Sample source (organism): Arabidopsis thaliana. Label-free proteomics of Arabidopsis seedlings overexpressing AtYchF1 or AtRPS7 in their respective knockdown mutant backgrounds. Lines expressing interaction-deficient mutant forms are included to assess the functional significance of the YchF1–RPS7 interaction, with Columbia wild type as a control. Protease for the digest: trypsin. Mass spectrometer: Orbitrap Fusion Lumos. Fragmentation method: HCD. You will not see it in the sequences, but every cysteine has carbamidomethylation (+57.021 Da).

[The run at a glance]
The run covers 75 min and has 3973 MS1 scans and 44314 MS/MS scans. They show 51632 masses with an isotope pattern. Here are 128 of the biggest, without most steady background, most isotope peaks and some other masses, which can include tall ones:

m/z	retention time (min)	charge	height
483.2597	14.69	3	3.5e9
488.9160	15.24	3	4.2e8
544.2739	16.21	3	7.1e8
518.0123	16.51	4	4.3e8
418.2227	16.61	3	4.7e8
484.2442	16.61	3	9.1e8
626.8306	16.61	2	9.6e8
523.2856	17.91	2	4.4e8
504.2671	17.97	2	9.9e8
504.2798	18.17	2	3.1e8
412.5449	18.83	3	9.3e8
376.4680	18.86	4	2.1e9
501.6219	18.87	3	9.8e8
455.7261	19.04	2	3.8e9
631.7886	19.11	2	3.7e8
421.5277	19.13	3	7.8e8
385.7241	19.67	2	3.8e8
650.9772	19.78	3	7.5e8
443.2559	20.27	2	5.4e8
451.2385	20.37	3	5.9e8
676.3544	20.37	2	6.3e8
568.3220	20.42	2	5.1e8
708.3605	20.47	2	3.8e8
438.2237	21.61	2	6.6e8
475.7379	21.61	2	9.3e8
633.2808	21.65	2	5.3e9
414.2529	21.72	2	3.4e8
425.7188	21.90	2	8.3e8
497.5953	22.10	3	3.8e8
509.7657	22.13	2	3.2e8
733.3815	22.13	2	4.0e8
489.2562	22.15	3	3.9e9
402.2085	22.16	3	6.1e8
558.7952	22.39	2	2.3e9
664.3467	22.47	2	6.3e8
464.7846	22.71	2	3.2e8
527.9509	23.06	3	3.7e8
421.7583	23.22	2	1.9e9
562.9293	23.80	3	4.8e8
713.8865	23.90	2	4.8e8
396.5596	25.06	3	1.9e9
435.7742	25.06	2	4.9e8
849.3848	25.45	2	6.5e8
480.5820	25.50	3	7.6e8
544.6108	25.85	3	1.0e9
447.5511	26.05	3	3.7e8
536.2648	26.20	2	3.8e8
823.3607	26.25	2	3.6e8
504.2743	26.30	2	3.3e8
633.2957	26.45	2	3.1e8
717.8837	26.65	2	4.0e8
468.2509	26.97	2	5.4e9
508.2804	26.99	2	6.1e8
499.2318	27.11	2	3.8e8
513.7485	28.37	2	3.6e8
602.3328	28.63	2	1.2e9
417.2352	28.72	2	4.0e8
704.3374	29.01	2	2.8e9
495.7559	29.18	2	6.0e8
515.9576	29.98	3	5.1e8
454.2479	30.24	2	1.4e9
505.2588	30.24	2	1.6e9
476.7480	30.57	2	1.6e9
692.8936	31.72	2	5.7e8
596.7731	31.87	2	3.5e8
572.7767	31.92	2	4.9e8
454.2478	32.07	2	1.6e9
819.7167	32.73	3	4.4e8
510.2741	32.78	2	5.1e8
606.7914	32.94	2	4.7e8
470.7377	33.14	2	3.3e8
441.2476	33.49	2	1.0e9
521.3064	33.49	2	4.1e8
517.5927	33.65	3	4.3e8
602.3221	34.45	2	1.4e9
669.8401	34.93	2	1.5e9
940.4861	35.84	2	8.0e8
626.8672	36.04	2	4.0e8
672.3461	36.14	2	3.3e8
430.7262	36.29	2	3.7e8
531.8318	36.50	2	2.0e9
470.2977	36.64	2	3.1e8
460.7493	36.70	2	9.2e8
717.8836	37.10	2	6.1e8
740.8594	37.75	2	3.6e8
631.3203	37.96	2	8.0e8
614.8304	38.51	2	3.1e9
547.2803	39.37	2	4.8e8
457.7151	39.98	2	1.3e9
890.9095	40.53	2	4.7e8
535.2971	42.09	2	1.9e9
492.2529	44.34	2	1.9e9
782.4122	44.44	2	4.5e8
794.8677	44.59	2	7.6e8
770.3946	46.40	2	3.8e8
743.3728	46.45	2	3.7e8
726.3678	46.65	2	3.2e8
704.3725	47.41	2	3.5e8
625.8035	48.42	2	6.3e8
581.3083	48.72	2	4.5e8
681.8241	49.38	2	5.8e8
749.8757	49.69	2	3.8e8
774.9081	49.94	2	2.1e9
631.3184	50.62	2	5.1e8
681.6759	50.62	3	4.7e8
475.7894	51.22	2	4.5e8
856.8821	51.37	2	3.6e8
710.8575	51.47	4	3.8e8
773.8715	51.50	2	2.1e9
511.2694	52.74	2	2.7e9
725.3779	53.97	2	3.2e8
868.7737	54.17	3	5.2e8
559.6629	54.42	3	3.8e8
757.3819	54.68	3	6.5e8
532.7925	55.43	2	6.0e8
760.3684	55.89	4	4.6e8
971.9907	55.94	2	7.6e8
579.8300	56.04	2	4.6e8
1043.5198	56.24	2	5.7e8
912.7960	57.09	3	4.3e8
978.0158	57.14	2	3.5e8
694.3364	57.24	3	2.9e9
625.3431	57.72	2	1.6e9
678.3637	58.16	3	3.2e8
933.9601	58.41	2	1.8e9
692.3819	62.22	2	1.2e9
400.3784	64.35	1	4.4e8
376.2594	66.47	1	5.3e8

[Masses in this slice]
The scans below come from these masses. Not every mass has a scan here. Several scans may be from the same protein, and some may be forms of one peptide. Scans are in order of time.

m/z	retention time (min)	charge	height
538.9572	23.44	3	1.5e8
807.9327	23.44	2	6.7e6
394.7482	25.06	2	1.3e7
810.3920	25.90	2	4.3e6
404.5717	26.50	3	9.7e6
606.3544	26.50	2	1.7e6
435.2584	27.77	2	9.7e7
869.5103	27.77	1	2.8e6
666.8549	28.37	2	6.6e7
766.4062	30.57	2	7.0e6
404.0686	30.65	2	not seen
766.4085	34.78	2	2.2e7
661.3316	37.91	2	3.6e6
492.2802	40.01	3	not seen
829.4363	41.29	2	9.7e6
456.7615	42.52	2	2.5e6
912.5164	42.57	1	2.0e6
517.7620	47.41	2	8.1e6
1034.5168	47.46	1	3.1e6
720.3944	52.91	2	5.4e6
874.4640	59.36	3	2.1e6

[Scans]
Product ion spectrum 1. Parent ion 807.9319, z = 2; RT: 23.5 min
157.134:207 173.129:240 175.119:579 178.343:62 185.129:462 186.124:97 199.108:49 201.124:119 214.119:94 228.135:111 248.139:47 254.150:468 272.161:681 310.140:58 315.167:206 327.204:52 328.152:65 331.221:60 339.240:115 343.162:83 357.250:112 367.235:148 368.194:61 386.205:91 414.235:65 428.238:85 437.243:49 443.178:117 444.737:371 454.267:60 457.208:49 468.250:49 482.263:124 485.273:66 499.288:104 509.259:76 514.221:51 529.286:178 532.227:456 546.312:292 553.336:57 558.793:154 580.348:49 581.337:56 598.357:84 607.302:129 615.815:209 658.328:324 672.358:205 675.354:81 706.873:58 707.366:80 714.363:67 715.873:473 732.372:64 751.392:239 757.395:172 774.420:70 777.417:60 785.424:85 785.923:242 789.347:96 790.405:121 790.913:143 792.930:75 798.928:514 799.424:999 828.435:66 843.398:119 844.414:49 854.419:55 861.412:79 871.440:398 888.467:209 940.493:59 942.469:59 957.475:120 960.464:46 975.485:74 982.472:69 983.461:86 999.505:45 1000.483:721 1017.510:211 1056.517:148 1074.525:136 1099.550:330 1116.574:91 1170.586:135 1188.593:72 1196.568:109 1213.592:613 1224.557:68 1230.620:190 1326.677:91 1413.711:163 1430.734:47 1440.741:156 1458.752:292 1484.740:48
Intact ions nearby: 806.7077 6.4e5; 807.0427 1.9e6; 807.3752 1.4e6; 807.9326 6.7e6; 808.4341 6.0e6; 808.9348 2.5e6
Peptide: LASINVENVETNRR
Posterior probability: 0.99
Source protein: Fructose-bisphosphate aldolase 8, cytosolic (FBA8, Q9LF98)
Peak identities:
prec-NH3++	799.424
y8-NH3	1000.483
b3	272.161
y10-NH3	1213.592
y1	175.119
prec-H2O++	798.928
y12++	715.873
b3-H2O	254.150
b2	185.129
y7-NH3	871.440
y7++	444.737
y9-NH3	1099.550
y5-NH3	658.328
y4	546.312
int SI-CO	173.129
y13++	751.392
y8	1017.510
y10++	615.815
y7	888.467
a2	157.134
int SIN	315.167
y11++	672.358
y10	1230.620
y4-NH3	529.286
y6-NH3	757.395
y12-NH3	1413.711
b13	1440.741
y9++	558.793
b4-H2O	367.235
y10-NH3++	607.302
b5-NH3	482.263
int SI	201.124
int IN	228.135
b5	499.288
int NV-CO	186.124
int NV	214.119
y9	1116.574
int ASIN	386.205
y11-NH3	1326.677
y3-NH3	428.238
b6	598.357
int NVE	343.162
y5	675.354
y12-NH3++	707.366
y8++	509.259
y6	774.420
int SINV	414.235
y2	331.221
y12-H2O++	706.873
int INV	327.204
int NVEN	457.208
b6-H2O	580.348
y13-NH3	1484.740
y12	1430.734
y8-H2O	999.505

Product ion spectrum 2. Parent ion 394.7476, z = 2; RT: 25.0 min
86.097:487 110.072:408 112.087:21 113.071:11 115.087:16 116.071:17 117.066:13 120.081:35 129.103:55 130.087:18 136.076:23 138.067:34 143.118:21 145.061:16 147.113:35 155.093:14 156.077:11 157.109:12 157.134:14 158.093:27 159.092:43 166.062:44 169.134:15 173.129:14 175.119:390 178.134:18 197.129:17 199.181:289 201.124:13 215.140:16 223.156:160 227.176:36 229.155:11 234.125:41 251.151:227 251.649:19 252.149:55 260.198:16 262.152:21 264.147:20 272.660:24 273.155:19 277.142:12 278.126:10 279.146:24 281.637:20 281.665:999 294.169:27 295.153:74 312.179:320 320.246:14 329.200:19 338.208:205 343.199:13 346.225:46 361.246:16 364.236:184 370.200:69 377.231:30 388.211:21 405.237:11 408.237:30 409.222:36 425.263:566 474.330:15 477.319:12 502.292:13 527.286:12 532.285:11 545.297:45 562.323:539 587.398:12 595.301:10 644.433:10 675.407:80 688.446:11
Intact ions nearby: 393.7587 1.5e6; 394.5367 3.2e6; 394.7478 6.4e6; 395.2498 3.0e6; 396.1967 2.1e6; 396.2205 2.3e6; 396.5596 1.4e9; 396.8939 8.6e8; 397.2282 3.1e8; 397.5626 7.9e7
Peptide: SGGIITLK
Posterior probability: 0.80
Source protein: Glutathione hydrolase 1 (GGT1, Q8VYW6), if the peptide is right
Peak identities:
immonium L/I	86.097
y1-H2O	129.103
y1	147.113
y1-NH3	130.087
b2	145.061
y3	361.246
y2	260.198
y4	474.330
a2	117.066
y4-NH3++	229.155
y6	644.433

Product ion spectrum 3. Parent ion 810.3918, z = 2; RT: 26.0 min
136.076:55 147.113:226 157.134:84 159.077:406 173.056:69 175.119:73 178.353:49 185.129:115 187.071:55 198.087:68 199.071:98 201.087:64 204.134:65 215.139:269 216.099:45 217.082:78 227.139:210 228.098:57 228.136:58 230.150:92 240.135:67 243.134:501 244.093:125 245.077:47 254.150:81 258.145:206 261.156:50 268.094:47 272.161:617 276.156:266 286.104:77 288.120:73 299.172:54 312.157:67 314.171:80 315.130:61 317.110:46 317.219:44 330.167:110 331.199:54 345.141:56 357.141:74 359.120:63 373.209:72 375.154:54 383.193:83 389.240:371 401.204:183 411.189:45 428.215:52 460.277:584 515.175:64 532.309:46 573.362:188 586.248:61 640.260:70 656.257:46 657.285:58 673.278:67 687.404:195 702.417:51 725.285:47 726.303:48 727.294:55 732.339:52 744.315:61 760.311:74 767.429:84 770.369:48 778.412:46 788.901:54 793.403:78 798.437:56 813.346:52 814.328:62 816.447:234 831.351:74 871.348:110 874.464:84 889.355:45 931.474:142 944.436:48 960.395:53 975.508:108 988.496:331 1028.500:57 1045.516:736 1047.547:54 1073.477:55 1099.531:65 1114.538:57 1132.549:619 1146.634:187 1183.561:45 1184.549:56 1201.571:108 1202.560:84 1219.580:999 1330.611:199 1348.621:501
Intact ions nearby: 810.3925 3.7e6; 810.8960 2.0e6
Peptide: SAIESSGGDENLALEK
Posterior probability: 0.99
Source protein: Ubiquitin-conjugating enzyme E2 27 (UBC27, Q9FI61)
Peak identities:
y12	1219.580
y10	1045.516
y11	1132.549
b3	272.161
y4	460.277
y13	1348.621
int IE	243.134
b2	159.077
y3	389.240
y9	988.496
int IE-CO	215.139
y2	276.156
y7	816.447
y1	147.113
y2-H2O	258.145
y13-H2O	1330.611
y6	687.404
y5	573.362
b4	401.204
y8	931.474
int EN	244.093
int AI	185.129
int IES	330.167
y12-H2O	1201.571
int ES-H2O	199.071
y12-NH3	1202.560
int AI-CO	157.134
b4-H2O	383.193
b3-H2O	254.150
int AIE	314.171
int ES	217.082
a4	373.209
int GD	173.056
int IES-H2O	312.157
int DEN	359.120
int NL	228.136
y10-NH3	1028.500
y11-H2O	1114.538
y7-H2O	798.437
int NLA	299.172
int ENLA	428.215
int DE	245.077
int SGGD	317.110
int EN-CO	216.099

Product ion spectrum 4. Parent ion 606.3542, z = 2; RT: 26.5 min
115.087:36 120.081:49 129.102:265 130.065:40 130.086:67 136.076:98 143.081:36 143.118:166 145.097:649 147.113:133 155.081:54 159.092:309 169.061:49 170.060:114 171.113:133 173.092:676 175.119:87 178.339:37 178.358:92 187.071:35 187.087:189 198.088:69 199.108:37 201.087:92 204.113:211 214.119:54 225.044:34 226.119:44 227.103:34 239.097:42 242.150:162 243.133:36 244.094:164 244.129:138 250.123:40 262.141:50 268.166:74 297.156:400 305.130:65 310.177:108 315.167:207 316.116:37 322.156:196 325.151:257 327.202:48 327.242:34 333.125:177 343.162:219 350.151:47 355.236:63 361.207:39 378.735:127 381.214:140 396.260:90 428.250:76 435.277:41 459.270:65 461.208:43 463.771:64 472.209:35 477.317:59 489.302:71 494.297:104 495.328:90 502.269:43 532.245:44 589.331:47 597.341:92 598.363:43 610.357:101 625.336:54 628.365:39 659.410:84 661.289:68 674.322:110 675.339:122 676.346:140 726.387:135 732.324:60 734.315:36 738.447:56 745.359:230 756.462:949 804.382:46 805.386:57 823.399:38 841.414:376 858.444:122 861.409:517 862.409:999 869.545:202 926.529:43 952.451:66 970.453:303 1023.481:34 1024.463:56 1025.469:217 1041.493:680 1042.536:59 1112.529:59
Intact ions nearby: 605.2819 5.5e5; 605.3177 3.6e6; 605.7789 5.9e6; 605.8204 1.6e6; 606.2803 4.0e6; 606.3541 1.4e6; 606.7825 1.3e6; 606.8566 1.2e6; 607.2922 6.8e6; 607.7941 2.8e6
Peptide: EGGVLPGIKVDK
Posterior probability: 0.99
Source protein: Fructose-bisphosphate aldolase 8, cytosolic (FBA8, Q9LF98)
Peak identities:
y7	756.462
y1-H2O	129.102
b4-H2O	325.151
b4	343.162
a4	315.167
y8	869.545
b3	244.094
y2-H2O	244.129
y1	147.113
y7++	378.735
int PGIKVD	610.357
int PGIK	396.260
int PGIKV	495.328
y6	659.410
int LPG	268.166
y4	489.302
y1-NH3	130.086
y7-H2O	738.447
int GGV	214.119
y2	262.141
b2-H2O	169.061
int GGVL	327.202
y8++	435.277
y3	361.207
b2	187.071
Likely interfering peptide: TAAEDTMLAYK/2 at m/z 607.29, with b2 173.092, y2 310.177, y3 381.214, y4 494.297, y5 625.336, y6 726.387, y7 841.414, y8 970.453, y9 1041.493, y10 1112.529

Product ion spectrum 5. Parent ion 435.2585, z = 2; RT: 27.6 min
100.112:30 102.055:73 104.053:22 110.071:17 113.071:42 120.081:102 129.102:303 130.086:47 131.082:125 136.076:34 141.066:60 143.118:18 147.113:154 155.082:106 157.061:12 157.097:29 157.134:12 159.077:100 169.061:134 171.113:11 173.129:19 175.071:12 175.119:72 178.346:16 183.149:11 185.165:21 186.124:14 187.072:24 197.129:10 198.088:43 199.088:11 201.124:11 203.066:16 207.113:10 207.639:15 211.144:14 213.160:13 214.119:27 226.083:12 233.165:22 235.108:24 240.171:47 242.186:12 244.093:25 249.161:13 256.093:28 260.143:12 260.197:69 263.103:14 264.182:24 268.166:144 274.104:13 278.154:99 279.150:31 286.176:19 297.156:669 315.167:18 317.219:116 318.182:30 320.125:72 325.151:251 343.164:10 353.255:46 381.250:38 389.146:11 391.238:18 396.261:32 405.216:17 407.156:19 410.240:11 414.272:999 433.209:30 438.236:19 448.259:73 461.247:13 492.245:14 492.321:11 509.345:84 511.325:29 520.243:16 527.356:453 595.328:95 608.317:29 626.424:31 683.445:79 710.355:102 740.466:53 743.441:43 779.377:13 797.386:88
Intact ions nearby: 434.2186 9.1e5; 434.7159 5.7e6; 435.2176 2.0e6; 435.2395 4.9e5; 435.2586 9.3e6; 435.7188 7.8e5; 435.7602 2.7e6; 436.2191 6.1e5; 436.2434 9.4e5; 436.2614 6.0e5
Against scan 4, the neutral mass is about 342.19 Da lighter. Shared peaks include that scan's b2, b3, b4 and y1. Shifted by that mass, divided by the ion's charge: scan 4's y6 to 317.219 (y3 here), y7 to 414.272 (y4 here), y7++ to 207.639 (y4++ here), y8 to 527.356 (y5 here), y8++ to 264.182 (y5++ here).
Peptide: EGGVLPGIK
Posterior probability: 0.99
Source protein: Fructose-bisphosphate aldolase 8, cytosolic (FBA8, Q9LF98)
Peak identities:
y4	414.272
y5	527.356
y1-H2O	129.102
b4-H2O	325.151
y1	147.113
int LPG	268.166
b2-H2O	169.061
y3	317.219
int PG	155.082
a2	159.077
y7	683.445
a1	102.055
y2	260.197
y8	740.466
y1-NH3	130.086
int LPGI	381.250
y4-H2O	396.261
y6	626.424
int GV	157.097
int GGV	214.119
b3	244.093
y5++	264.182
b2	187.072
int VL-CO	185.165
b5-H2O	438.236
int GI-CO	143.118
a4	315.167
y4++	207.639
int LP	211.144
int VL	213.160
b3-H2O	226.083
y2-H2O	242.186
int GI	171.113
int LP-CO	183.149
b4	343.164
Likely interfering peptide: ASDFGLMK/2 at m/z 434.72, with b3 274.104, y2 278.154, y3 391.238, y4 448.259, y5 595.328, y6 710.355, y7 797.386

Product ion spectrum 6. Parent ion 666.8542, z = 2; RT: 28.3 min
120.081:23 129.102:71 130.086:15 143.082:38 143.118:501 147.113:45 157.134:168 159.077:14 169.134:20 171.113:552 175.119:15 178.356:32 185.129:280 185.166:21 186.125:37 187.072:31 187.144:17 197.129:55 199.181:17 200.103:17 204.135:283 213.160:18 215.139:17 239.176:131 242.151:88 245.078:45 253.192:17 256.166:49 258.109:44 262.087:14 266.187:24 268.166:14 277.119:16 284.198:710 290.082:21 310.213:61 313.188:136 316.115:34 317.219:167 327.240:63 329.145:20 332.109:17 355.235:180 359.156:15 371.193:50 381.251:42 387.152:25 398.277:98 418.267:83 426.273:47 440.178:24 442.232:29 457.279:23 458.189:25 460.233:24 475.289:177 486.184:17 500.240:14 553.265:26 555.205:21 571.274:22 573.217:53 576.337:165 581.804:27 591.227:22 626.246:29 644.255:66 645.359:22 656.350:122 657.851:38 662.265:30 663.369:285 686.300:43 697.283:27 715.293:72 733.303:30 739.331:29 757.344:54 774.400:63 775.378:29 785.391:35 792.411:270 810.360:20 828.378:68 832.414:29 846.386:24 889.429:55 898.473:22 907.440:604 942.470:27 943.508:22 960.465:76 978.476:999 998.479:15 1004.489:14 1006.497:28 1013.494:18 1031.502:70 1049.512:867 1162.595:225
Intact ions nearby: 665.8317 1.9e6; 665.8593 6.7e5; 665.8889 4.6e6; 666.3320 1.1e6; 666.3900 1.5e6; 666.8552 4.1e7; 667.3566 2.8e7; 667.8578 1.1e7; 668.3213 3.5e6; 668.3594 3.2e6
Peptide: GILAADESTGTIGK
Posterior probability: 0.99
Source protein: Fructose-bisphosphate aldolase 8, cytosolic (FBA8, Q9LF98) (or a close relative)
Peak identities:
y10	978.476
y11	1049.512
b3	284.198
y9	907.440
b2	171.113
a2	143.118
y7	663.369
y2	204.135
int LA	185.129
y8	792.411
y12	1162.595
b4	355.235
y5	475.289
int LA-CO	157.134
y3	317.219
y6	576.337
a5	398.277
y4	418.267
y10-H2O	960.465
y1-H2O	129.102
y11-H2O	1031.502
y8-H2O	774.400
a4	327.240
int TI-H2O	197.129
y9-H2O	889.429
int LAAD	371.193
int LAA	256.166
b5	426.273
y1	147.113
int DE	245.078
int AAD	258.109
int AA	143.082
prec-H2O++	657.851
y2-H2O	186.125
int ADE	316.115
int AD	187.072
y8-NH3	775.378
y12++	581.804
int AADE	387.152
b3-H2O	266.187
y5-H2O	457.279
y7-H2O	645.359
int TI-CO	187.144
int TI	215.139
int DES	332.109
b11-H2O	998.479
y1-NH3	130.086
int TG	159.077

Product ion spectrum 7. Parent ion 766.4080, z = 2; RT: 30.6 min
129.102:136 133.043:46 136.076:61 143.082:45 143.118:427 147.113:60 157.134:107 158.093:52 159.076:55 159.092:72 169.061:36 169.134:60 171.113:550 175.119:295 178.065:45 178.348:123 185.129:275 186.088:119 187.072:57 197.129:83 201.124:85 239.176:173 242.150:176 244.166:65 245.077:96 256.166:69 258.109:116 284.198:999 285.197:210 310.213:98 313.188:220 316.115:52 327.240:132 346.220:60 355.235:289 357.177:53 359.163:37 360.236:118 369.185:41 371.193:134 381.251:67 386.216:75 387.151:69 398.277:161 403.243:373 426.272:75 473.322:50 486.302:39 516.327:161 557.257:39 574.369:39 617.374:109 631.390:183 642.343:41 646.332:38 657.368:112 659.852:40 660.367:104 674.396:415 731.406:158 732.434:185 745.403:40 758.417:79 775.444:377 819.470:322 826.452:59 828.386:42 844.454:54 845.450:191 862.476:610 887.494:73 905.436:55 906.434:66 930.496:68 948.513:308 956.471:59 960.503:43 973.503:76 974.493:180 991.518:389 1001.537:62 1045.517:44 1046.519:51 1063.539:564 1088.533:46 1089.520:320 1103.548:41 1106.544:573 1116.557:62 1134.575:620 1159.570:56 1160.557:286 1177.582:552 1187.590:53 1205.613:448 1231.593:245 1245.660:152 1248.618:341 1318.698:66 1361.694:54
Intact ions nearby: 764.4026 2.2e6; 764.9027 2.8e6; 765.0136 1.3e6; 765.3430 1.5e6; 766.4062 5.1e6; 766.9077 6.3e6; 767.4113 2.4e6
Against scan 6, this peptide measures about 199.11 Da heavier. Shared peaks include scan 6's b2, b3, b4 and b5. Shifted by that mass: that scan's y1 to 346.220 (y2 here), y2 to 403.243 (y3 here), y3 to 516.327 (y4 here), y4 to 617.374 (y5 here), y5 to 674.396 (y6 here).
Peptide: GILAADESTGTIGK(+43.01)R
Posterior probability: 0.90
Source protein: Fructose-bisphosphate aldolase 8, cytosolic (FBA8, Q9LF98) (or a close relative)
Peak identities:
b3	284.198
y8	862.476
y10	1106.544
y11	1177.582
b2	171.113
a2	143.118
y6	674.396
y9	991.518
y7	775.444
y3	403.243
y12	1248.618
y10-NH3	1089.520
y1	175.119
b4	355.235
y11-NH3	1160.557
int LA	185.129
y12-NH3	1231.593
y8-NH3	845.450
y9-NH3	974.493
y4	516.327
a5	398.277
int LAAD	371.193
a4	327.240
int AAD	258.109
y6-NH3	657.368
y5	617.374
int LA-CO	157.134
int DE	245.077
y7-NH3	758.417
y9-H2O	973.503
b5	426.272
y3-NH3	386.216
int AADE	387.151
int LAA	256.166
y2	346.220
int AD	187.072
y11-H2O	1159.570
int TG	159.076
y13	1361.694
int ADE	316.115
y1-NH3	158.093
y10-H2O	1088.533
int AA	143.082

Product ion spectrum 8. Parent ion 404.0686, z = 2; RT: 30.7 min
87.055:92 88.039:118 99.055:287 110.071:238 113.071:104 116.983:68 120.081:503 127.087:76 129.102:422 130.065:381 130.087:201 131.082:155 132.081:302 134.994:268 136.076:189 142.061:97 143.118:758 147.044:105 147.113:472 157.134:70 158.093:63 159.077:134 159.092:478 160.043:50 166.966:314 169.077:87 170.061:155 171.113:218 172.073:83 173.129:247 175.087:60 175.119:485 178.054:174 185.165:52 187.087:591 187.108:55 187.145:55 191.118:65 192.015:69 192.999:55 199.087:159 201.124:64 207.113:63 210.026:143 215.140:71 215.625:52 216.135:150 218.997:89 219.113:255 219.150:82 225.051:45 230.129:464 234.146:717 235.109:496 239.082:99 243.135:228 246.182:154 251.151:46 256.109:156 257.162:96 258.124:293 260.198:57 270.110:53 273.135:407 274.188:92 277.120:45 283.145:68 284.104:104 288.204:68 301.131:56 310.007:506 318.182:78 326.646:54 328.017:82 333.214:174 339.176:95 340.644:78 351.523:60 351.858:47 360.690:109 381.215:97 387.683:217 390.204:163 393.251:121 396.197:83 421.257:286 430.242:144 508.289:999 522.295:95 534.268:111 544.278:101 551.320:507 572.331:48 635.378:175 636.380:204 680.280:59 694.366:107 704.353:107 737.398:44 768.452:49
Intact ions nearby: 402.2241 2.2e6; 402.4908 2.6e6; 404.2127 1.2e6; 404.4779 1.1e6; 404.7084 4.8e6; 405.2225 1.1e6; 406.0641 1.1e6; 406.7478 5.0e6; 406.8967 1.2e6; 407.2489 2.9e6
Peptide: none found

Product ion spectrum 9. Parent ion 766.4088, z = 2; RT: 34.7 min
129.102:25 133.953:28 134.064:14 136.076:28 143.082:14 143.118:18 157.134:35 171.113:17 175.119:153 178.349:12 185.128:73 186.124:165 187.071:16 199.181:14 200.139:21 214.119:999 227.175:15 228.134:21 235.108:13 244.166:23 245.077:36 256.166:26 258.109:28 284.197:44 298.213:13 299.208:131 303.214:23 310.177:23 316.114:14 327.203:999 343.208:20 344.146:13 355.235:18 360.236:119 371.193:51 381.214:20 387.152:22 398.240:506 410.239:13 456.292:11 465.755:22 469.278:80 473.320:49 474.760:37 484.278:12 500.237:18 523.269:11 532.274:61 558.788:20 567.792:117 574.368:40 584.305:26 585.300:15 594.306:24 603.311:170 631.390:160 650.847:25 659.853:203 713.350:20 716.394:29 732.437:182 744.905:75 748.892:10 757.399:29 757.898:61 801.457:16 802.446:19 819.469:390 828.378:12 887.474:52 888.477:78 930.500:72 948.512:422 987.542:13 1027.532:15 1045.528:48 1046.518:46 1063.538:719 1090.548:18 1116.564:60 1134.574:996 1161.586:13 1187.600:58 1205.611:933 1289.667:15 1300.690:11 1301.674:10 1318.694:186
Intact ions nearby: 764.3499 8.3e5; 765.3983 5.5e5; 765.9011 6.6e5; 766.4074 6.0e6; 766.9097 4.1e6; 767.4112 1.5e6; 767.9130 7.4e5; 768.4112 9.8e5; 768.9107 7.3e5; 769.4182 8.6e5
Peptide: (+43.01)-GILAADESTGTIGKR
Posterior probability: 0.90
Source protein: Fructose-bisphosphate aldolase 8, cytosolic (FBA8, Q9LF98) (or a close relative)
Peak identities:
b3	327.203
b2	214.119
y11	1134.574
y12	1205.611
y10	1063.538
b4	398.240
y9	948.512
y8	819.469
y13++	659.853
y13	1318.694
y7	732.437
y12++	603.311
a2	186.124
y6	631.390
y1	175.119
a3	299.208
y3	360.236
y11++	567.792
b5	469.278
int LA	185.128
y9-H2O	930.500
prec-NH3++	757.898
y10++	532.274
y11-H2O	1116.564
y12-H2O	1187.600
int LAAD	371.193
y4	473.320
y10-H2O	1045.528
y10-NH3	1046.518
y5	574.368
y9++	474.760
int DE	245.077
int LA-CO	157.134
prec-H2O++	757.399
y14++	716.394
int AAD	258.109
int LAA	256.166
b6	584.305
y13-H2O++	650.847
y12-H2O++	594.306
y2	303.214
y9-H2O++	465.755
int AADE	387.152
y11-H2O++	558.788
b7	713.350
y3-NH3	343.208
y8-NH3	802.446
int IG-CO	143.118
int IG	171.113
int AD	187.071
y8-H2O	801.457
int IL	227.175
int IL-CO	199.181
int ADE	316.114
int AA	143.082
int ILA	298.213
y8++	410.239
y13-H2O	1300.690
y4-NH3	456.292
y10-H2O++	523.269
y13-NH3	1301.674

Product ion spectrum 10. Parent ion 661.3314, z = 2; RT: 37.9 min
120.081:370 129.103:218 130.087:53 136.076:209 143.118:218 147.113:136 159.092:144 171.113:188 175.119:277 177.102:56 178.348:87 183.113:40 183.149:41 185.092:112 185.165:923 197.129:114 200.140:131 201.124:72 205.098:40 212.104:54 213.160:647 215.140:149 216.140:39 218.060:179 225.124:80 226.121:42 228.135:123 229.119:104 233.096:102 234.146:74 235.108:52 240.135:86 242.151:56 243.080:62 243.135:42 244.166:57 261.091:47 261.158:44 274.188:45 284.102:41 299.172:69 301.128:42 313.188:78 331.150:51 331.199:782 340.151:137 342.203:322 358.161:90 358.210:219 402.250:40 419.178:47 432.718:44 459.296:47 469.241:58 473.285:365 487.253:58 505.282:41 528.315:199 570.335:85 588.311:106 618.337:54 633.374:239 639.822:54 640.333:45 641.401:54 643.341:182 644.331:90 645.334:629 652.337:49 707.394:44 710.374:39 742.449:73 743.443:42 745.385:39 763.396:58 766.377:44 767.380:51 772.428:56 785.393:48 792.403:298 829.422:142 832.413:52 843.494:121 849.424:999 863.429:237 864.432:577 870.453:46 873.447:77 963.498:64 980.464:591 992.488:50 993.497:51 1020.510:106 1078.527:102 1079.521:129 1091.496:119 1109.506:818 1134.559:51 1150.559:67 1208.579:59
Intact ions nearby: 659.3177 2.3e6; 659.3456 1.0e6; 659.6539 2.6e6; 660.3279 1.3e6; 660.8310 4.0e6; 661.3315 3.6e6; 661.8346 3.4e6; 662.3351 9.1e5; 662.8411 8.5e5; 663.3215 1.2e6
Peptide: LVEMGFGDAQVR
Posterior probability: 0.99
Source protein: Ubiquitin-conjugating enzyme E2 27 (UBC27, Q9FI61)
Peak identities:
y8	849.424
a2	185.165
y10	1109.506
b2	213.160
y6	645.334
y9	980.464
immonium F	120.081
y4	473.285
b3	342.203
y7	792.403
y1	175.119
int QV-CO	200.140
int QV	228.135
y10-H2O	1091.496
y5	588.311
int VE	229.119
int EM-CO	233.096
int VE-CO	201.124
int AQV	299.172
int EM-H2O	243.080
y11	1208.579
int GF-CO	177.102
int EM	261.091
y2	274.188
int GF	205.098
y3	402.250
Likely interfering peptide: WNFGANEVVER/2 at m/z 660.83, with b2 301.128, y6 745.385, y8 873.447, y9 1020.510, y10 1134.559

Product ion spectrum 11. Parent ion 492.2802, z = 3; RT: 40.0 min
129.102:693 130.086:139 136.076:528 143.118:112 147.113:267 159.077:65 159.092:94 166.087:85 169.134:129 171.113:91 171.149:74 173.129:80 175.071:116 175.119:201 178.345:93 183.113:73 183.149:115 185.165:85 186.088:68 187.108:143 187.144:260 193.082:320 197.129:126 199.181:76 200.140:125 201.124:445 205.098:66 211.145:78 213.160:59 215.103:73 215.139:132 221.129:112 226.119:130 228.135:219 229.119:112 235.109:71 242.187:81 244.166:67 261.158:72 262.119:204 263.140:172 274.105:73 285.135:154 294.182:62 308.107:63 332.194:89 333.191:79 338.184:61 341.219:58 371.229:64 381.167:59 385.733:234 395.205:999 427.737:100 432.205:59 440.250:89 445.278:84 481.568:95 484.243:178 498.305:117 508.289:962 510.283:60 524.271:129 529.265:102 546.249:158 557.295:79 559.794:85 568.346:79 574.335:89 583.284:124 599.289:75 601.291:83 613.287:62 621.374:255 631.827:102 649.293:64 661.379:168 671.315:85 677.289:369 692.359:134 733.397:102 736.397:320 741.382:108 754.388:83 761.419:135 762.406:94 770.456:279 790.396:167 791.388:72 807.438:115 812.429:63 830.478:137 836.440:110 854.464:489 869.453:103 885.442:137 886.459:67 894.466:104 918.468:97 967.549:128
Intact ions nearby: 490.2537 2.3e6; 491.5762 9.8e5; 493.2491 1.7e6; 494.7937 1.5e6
Peptide: IKEPLSADILGYR
Posterior probability: 0.99
Source protein: Glutathione hydrolase 1 (GGT1, Q8VYW6)
Peak identities:
y3	395.205
y4	508.289
immonium Y	136.076
b8	854.464
y6	736.397
y5	621.374
y1	175.119
int PLSAD	484.243
b9	967.549
y7	807.438
y8	894.466
b8++	427.737
b2	242.187
int SAD	274.105
b3	371.229
y2	338.184

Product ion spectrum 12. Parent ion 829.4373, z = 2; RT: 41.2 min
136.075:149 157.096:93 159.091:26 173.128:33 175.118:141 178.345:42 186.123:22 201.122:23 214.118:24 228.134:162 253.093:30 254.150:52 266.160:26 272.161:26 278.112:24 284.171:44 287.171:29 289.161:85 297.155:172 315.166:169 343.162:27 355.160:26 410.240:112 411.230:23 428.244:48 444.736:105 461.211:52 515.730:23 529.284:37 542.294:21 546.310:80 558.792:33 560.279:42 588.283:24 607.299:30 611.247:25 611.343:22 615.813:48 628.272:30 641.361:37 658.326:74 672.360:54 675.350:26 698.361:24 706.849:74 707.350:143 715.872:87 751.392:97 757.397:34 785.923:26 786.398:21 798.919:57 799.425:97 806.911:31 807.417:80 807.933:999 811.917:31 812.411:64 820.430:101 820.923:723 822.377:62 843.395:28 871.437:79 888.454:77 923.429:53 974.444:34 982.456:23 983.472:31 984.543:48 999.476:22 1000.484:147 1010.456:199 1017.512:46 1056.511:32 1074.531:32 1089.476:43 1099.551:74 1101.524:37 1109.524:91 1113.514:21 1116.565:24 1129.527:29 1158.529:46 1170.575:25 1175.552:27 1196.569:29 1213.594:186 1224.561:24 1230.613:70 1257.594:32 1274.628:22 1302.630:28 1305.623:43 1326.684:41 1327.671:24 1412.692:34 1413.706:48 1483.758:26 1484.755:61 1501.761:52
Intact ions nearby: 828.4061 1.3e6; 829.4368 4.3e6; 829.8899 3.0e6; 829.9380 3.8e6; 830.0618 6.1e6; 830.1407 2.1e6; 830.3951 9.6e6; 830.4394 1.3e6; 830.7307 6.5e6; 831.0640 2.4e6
Relative to scan 1, this peptide measures about 43.01 Da heavier. Recurring here: that scan's y8, y9, y9++, y10, y10++, y11++, y12++ and y13++. Shifted by that mass: scan 1's b2 to 228.134, b3 to 315.166, b5 to 542.294, b6 to 641.361, b13 to 1483.758.
Peptide: (+43.01)-LASINVENVETNRR
Posterior probability: 0.85
Source protein: Fructose-bisphosphate aldolase 8, cytosolic (FBA8, Q9LF98)
Peak identities:
prec-NH3++	820.923
b11	1213.594
b3-H2O	297.155
b3	315.166
b2	228.134
y8-NH3	1000.484
y12-NH3++	707.350
y1	175.118
b4-H2O	410.240
y7++	444.736
prec-H2O++	820.430
y13++	751.392
b1	157.096
y12++	715.872
y4	546.310
y7-NH3	871.437
y7	888.454
y5-NH3	658.326
y9-NH3	1099.551
y10	1230.613
y13-NH3	1484.755
y11++	672.360
int ASI-H2O	254.150
y13	1501.761
b4	428.244
y10++	615.813
y12-NH3	1413.706
y8	1017.512
y11-NH3	1326.684
y4-NH3	529.284
b6	641.361
y6-NH3	757.397
y9++	558.792
int SI-CO	173.128
y10-NH3++	607.299
a3	287.171
b11-NH3	1196.569
int NVE	343.162
y5	675.350
b13	1483.758
int ASI	272.161
y9	1116.565
b12	1327.671
int NV	214.118
int SI	201.122
int NV-CO	186.123
b5	542.294

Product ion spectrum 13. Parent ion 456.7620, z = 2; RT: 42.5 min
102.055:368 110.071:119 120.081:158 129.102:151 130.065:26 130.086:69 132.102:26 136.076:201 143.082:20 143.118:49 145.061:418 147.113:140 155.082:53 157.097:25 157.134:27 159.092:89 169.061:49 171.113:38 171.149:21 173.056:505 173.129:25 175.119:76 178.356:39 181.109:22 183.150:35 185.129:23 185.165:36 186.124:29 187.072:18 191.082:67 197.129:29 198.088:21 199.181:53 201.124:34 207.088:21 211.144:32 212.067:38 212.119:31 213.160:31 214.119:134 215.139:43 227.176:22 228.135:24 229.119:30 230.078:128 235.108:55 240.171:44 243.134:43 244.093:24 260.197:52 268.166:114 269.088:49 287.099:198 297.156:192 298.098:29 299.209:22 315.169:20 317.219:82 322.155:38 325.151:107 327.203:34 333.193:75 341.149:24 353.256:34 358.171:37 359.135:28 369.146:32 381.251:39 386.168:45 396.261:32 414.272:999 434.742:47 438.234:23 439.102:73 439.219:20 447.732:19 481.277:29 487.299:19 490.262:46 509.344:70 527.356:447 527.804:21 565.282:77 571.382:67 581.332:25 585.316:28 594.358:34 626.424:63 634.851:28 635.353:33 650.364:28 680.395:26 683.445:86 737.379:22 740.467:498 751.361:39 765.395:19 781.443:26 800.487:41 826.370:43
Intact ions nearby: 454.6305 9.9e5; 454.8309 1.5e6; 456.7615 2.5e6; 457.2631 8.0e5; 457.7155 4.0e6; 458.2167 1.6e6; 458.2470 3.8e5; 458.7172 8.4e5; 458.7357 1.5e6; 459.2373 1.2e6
Compared with scan 5, the neutral mass is about 43.01 Da heavier. The peaks in common include scan 5's y1, y2, y3, y4, y5, y6, y7 and y8. Shifted by that mass: that scan's b2 to 230.078, b3 to 287.099, b4 to 386.168.
Peptide: (+43.01)-EGGVLPGIK
Posterior probability: 0.90
Source protein: Fructose-bisphosphate aldolase 8, cytosolic (FBA8, Q9LF98)
Peak identities:
y4	414.272
b1	173.056
y8	740.467
y5	527.356
a1	145.061
immonium E	102.055
b3	287.099
y1-H2O	129.102
y1	147.113
int GGV	214.119
b2	230.078
int LPG	268.166
y7	683.445
y3	317.219
y1-NH3	130.086
y6	626.424
int PG	155.082
y2	260.197
b3-H2O	269.088
int GI-CO	143.118
b4	386.168
int LPGI	381.251
b2-H2O	212.067
int GI	171.113
a4	358.171
int VL-CO	185.165
int LP-CO	183.150
int GGVL	327.203
y4-H2O	396.261
int LP	211.144
int VL	213.160
int GV	157.097
y3-H2O	299.209

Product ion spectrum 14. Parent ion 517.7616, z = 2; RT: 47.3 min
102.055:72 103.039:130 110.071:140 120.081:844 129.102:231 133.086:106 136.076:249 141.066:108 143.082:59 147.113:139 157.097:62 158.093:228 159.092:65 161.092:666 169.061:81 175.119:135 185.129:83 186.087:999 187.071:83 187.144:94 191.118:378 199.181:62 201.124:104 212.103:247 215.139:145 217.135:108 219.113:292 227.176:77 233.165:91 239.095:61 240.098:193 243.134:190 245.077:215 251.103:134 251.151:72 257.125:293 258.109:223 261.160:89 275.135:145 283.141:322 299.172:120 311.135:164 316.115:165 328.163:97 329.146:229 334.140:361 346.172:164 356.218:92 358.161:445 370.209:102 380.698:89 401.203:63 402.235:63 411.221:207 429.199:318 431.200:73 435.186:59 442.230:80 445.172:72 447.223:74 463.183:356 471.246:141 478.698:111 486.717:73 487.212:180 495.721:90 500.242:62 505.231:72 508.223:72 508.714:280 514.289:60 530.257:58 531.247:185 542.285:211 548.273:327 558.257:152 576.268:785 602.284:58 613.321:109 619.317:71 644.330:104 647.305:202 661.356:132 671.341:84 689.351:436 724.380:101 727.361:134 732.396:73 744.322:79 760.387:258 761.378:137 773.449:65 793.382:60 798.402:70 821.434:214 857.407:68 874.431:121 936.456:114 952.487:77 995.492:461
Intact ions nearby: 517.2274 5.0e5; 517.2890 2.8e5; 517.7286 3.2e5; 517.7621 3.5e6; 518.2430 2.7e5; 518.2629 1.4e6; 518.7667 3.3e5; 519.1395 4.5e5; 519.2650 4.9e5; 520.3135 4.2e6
Peptide: FADELIANAA
Posterior probability: 0.99
Source protein: Fructose-bisphosphate aldolase 8, cytosolic (FBA8, Q9LF98) (or a close relative)
Peak identities:
immonium F	120.081
b5	576.268
y2	161.092
int DEL	358.161
b6	689.351
a2	191.118
b3	334.140
b4	463.183
a5	548.273
int ADEL	429.199
y3-H2O	257.125
b2	219.113
b7	760.387
y4-NH3	329.146
y3-NH3	258.109
int ADE	316.115
y4	346.172
b5-H2O	558.257
y3	275.135
int DELI	471.246
a6	661.356
b8	874.431
int IAN	299.172
int IANA	370.209
y4-H2O	328.163
int ELI	356.218
b6-H2O	671.341
y5-NH3	442.230
a7	732.396
b4-H2O	445.172
immonium E	102.055
y8-H2O	798.402
b8-NH3	857.407
y2-H2O	143.082
a4	435.186

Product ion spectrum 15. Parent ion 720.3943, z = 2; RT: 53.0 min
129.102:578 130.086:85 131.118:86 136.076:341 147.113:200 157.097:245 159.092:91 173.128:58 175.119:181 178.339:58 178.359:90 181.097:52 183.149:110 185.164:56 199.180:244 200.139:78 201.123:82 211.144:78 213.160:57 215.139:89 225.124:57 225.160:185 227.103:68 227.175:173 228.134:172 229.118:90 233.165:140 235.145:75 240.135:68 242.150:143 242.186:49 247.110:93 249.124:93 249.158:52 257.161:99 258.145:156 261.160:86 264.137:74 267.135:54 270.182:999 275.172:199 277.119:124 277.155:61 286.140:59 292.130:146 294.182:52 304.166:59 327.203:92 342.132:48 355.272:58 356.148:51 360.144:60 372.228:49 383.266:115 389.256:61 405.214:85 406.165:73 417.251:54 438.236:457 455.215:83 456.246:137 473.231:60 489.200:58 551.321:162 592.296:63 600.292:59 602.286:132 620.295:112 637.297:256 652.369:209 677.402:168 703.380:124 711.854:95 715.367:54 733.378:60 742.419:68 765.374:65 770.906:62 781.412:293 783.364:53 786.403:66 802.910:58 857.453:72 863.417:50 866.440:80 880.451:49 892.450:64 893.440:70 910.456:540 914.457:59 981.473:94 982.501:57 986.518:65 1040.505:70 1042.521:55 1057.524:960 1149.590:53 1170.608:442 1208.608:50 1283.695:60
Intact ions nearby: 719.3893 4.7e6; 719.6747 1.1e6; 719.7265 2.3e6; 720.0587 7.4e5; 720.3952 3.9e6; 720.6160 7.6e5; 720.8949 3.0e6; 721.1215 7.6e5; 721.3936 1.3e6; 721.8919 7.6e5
Peptide: GVILFEETLYQK
Posterior probability: 0.99
Source protein: Fructose-bisphosphate aldolase 8, cytosolic (FBA8, Q9LF98) (or a close relative)
Peak identities:
b3	270.182
y8	1057.524
a2	129.102
y7	910.456
y3	438.236
y9	1170.608
immonium Y	136.076
y6	781.412
b2	157.097
int IL-CO	199.180
y5	652.369
y1	147.113
y2	275.172
int IL	227.175
y4	551.321
y2-NH3	258.145
int YQ	292.130
int LF-CO	233.165
int FE	277.119
b4	383.266
y2-H2O	257.161
int FE-CO	249.124
int TL	215.139
int LF	261.160
y1-NH3	130.086
int LYQ	405.214
int YQ-CO	264.137
int FEE	406.165
y8-NH3	1040.505
y7-H2O	892.450
int LY	277.155
int EET	360.144
y10	1283.695
a4	355.272
int VI	213.160
int VI-CO	185.164
int LY-CO	249.158
a3	242.186
int EET-H2O	342.132

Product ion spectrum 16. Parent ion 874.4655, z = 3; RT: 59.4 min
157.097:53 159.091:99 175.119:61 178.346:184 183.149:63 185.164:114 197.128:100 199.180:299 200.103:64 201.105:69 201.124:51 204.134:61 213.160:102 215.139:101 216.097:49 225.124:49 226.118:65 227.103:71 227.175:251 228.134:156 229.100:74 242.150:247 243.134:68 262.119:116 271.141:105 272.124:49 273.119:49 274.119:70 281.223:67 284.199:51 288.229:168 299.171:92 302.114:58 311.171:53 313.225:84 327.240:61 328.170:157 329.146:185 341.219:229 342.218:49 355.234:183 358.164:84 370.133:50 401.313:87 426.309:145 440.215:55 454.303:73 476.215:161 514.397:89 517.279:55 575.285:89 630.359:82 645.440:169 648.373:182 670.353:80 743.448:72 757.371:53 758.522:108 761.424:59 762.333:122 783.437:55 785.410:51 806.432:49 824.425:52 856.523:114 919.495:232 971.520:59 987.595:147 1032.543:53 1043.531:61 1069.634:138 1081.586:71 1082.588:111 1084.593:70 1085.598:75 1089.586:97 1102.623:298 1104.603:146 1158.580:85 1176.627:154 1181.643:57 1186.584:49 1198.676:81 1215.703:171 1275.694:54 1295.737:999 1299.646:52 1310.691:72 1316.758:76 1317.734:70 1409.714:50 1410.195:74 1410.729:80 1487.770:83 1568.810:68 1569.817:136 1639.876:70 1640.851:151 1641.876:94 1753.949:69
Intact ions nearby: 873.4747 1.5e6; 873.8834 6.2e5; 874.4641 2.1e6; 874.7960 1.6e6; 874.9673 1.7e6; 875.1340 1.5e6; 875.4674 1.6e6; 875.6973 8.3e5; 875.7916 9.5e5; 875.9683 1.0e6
Peptide: AAVGASGGANIIAGTTEVYLNHFFLK
Posterior probability: 0.90
Source protein: Glutathione hydrolase 1 (GGT1, Q8VYW6)
Peak identities:
b3	242.150
b4	299.171
y11	1410.729
y8	1081.586
y14	1639.876
y13	1568.810
y3++	204.134
y25++	1275.694
Likely interfering peptide: LVAGLPEGGVLLLENVR/2 at m/z 875.02, with y1 175.119, b2 213.160, b3 284.199, b4 341.219, b5 454.303, y5 630.359, y7 856.523, y10 1069.634, y11 1198.676, y12 1295.737

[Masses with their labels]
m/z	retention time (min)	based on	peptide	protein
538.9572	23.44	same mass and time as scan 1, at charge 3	LASINVENVETNRR	FBA8
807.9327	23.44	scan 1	LASINVENVETNRR	FBA8
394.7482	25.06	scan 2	SGGIITLK (uncertain)	GGT1, if the peptide is right
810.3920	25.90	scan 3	SAIESSGGDENLALEK	UBC27
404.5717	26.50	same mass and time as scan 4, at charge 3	EGGVLPGIKVDK	FBA8
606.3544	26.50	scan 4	EGGVLPGIKVDK	FBA8
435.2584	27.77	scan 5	EGGVLPGIK	FBA8
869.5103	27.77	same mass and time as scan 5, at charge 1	EGGVLPGIK	FBA8
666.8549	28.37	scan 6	GILAADESTGTIGK	FBA8 (or a close relative)
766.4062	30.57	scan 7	GILAADESTGTIGK(+43.01)R	FBA8 (or a close relative)
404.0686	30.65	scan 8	unknown	-
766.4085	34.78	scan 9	(+43.01)-GILAADESTGTIGKR	FBA8 (or a close relative)
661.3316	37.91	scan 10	LVEMGFGDAQVR	UBC27
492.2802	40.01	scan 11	IKEPLSADILGYR	GGT1
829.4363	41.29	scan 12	(+43.01)-LASINVENVETNRR	FBA8
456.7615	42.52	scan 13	(+43.01)-EGGVLPGIK	FBA8
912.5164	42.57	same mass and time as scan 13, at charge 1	(+43.01)-EGGVLPGIK	FBA8
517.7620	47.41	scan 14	FADELIANAA	FBA8 (or a close relative)
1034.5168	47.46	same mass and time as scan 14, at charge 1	FADELIANAA	FBA8 (or a close relative)
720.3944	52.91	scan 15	GVILFEETLYQK	FBA8 (or a close relative)
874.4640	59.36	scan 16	AAVGASGGANIIAGTTEVYLNHFFLK	GGT1

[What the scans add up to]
- Scans 1, 4, 5, 6, 7, 9, 12, 13, 14 and 15: 7 peptides of Fructose-bisphosphate aldolase 8, cytosolic (FBA8, Q9LF98). These scans cover residues 8-17, 25-53, 71-82 and 95-106 of its 358 residues. 4 of the peptides could also come from a close relative.
- Scans 3 and 10: 2 peptides of Ubiquitin-conjugating enzyme E2 27 (UBC27, Q9FI61). These scans cover residues 161-188 of its 192 residues.
- Scans 11 and 16: 2 peptides of Glutathione hydrolase 1 (GGT1, Q8VYW6). These scans cover residues 252-264 and 455-480 of its 572 residues. Scan 2 may belong here too.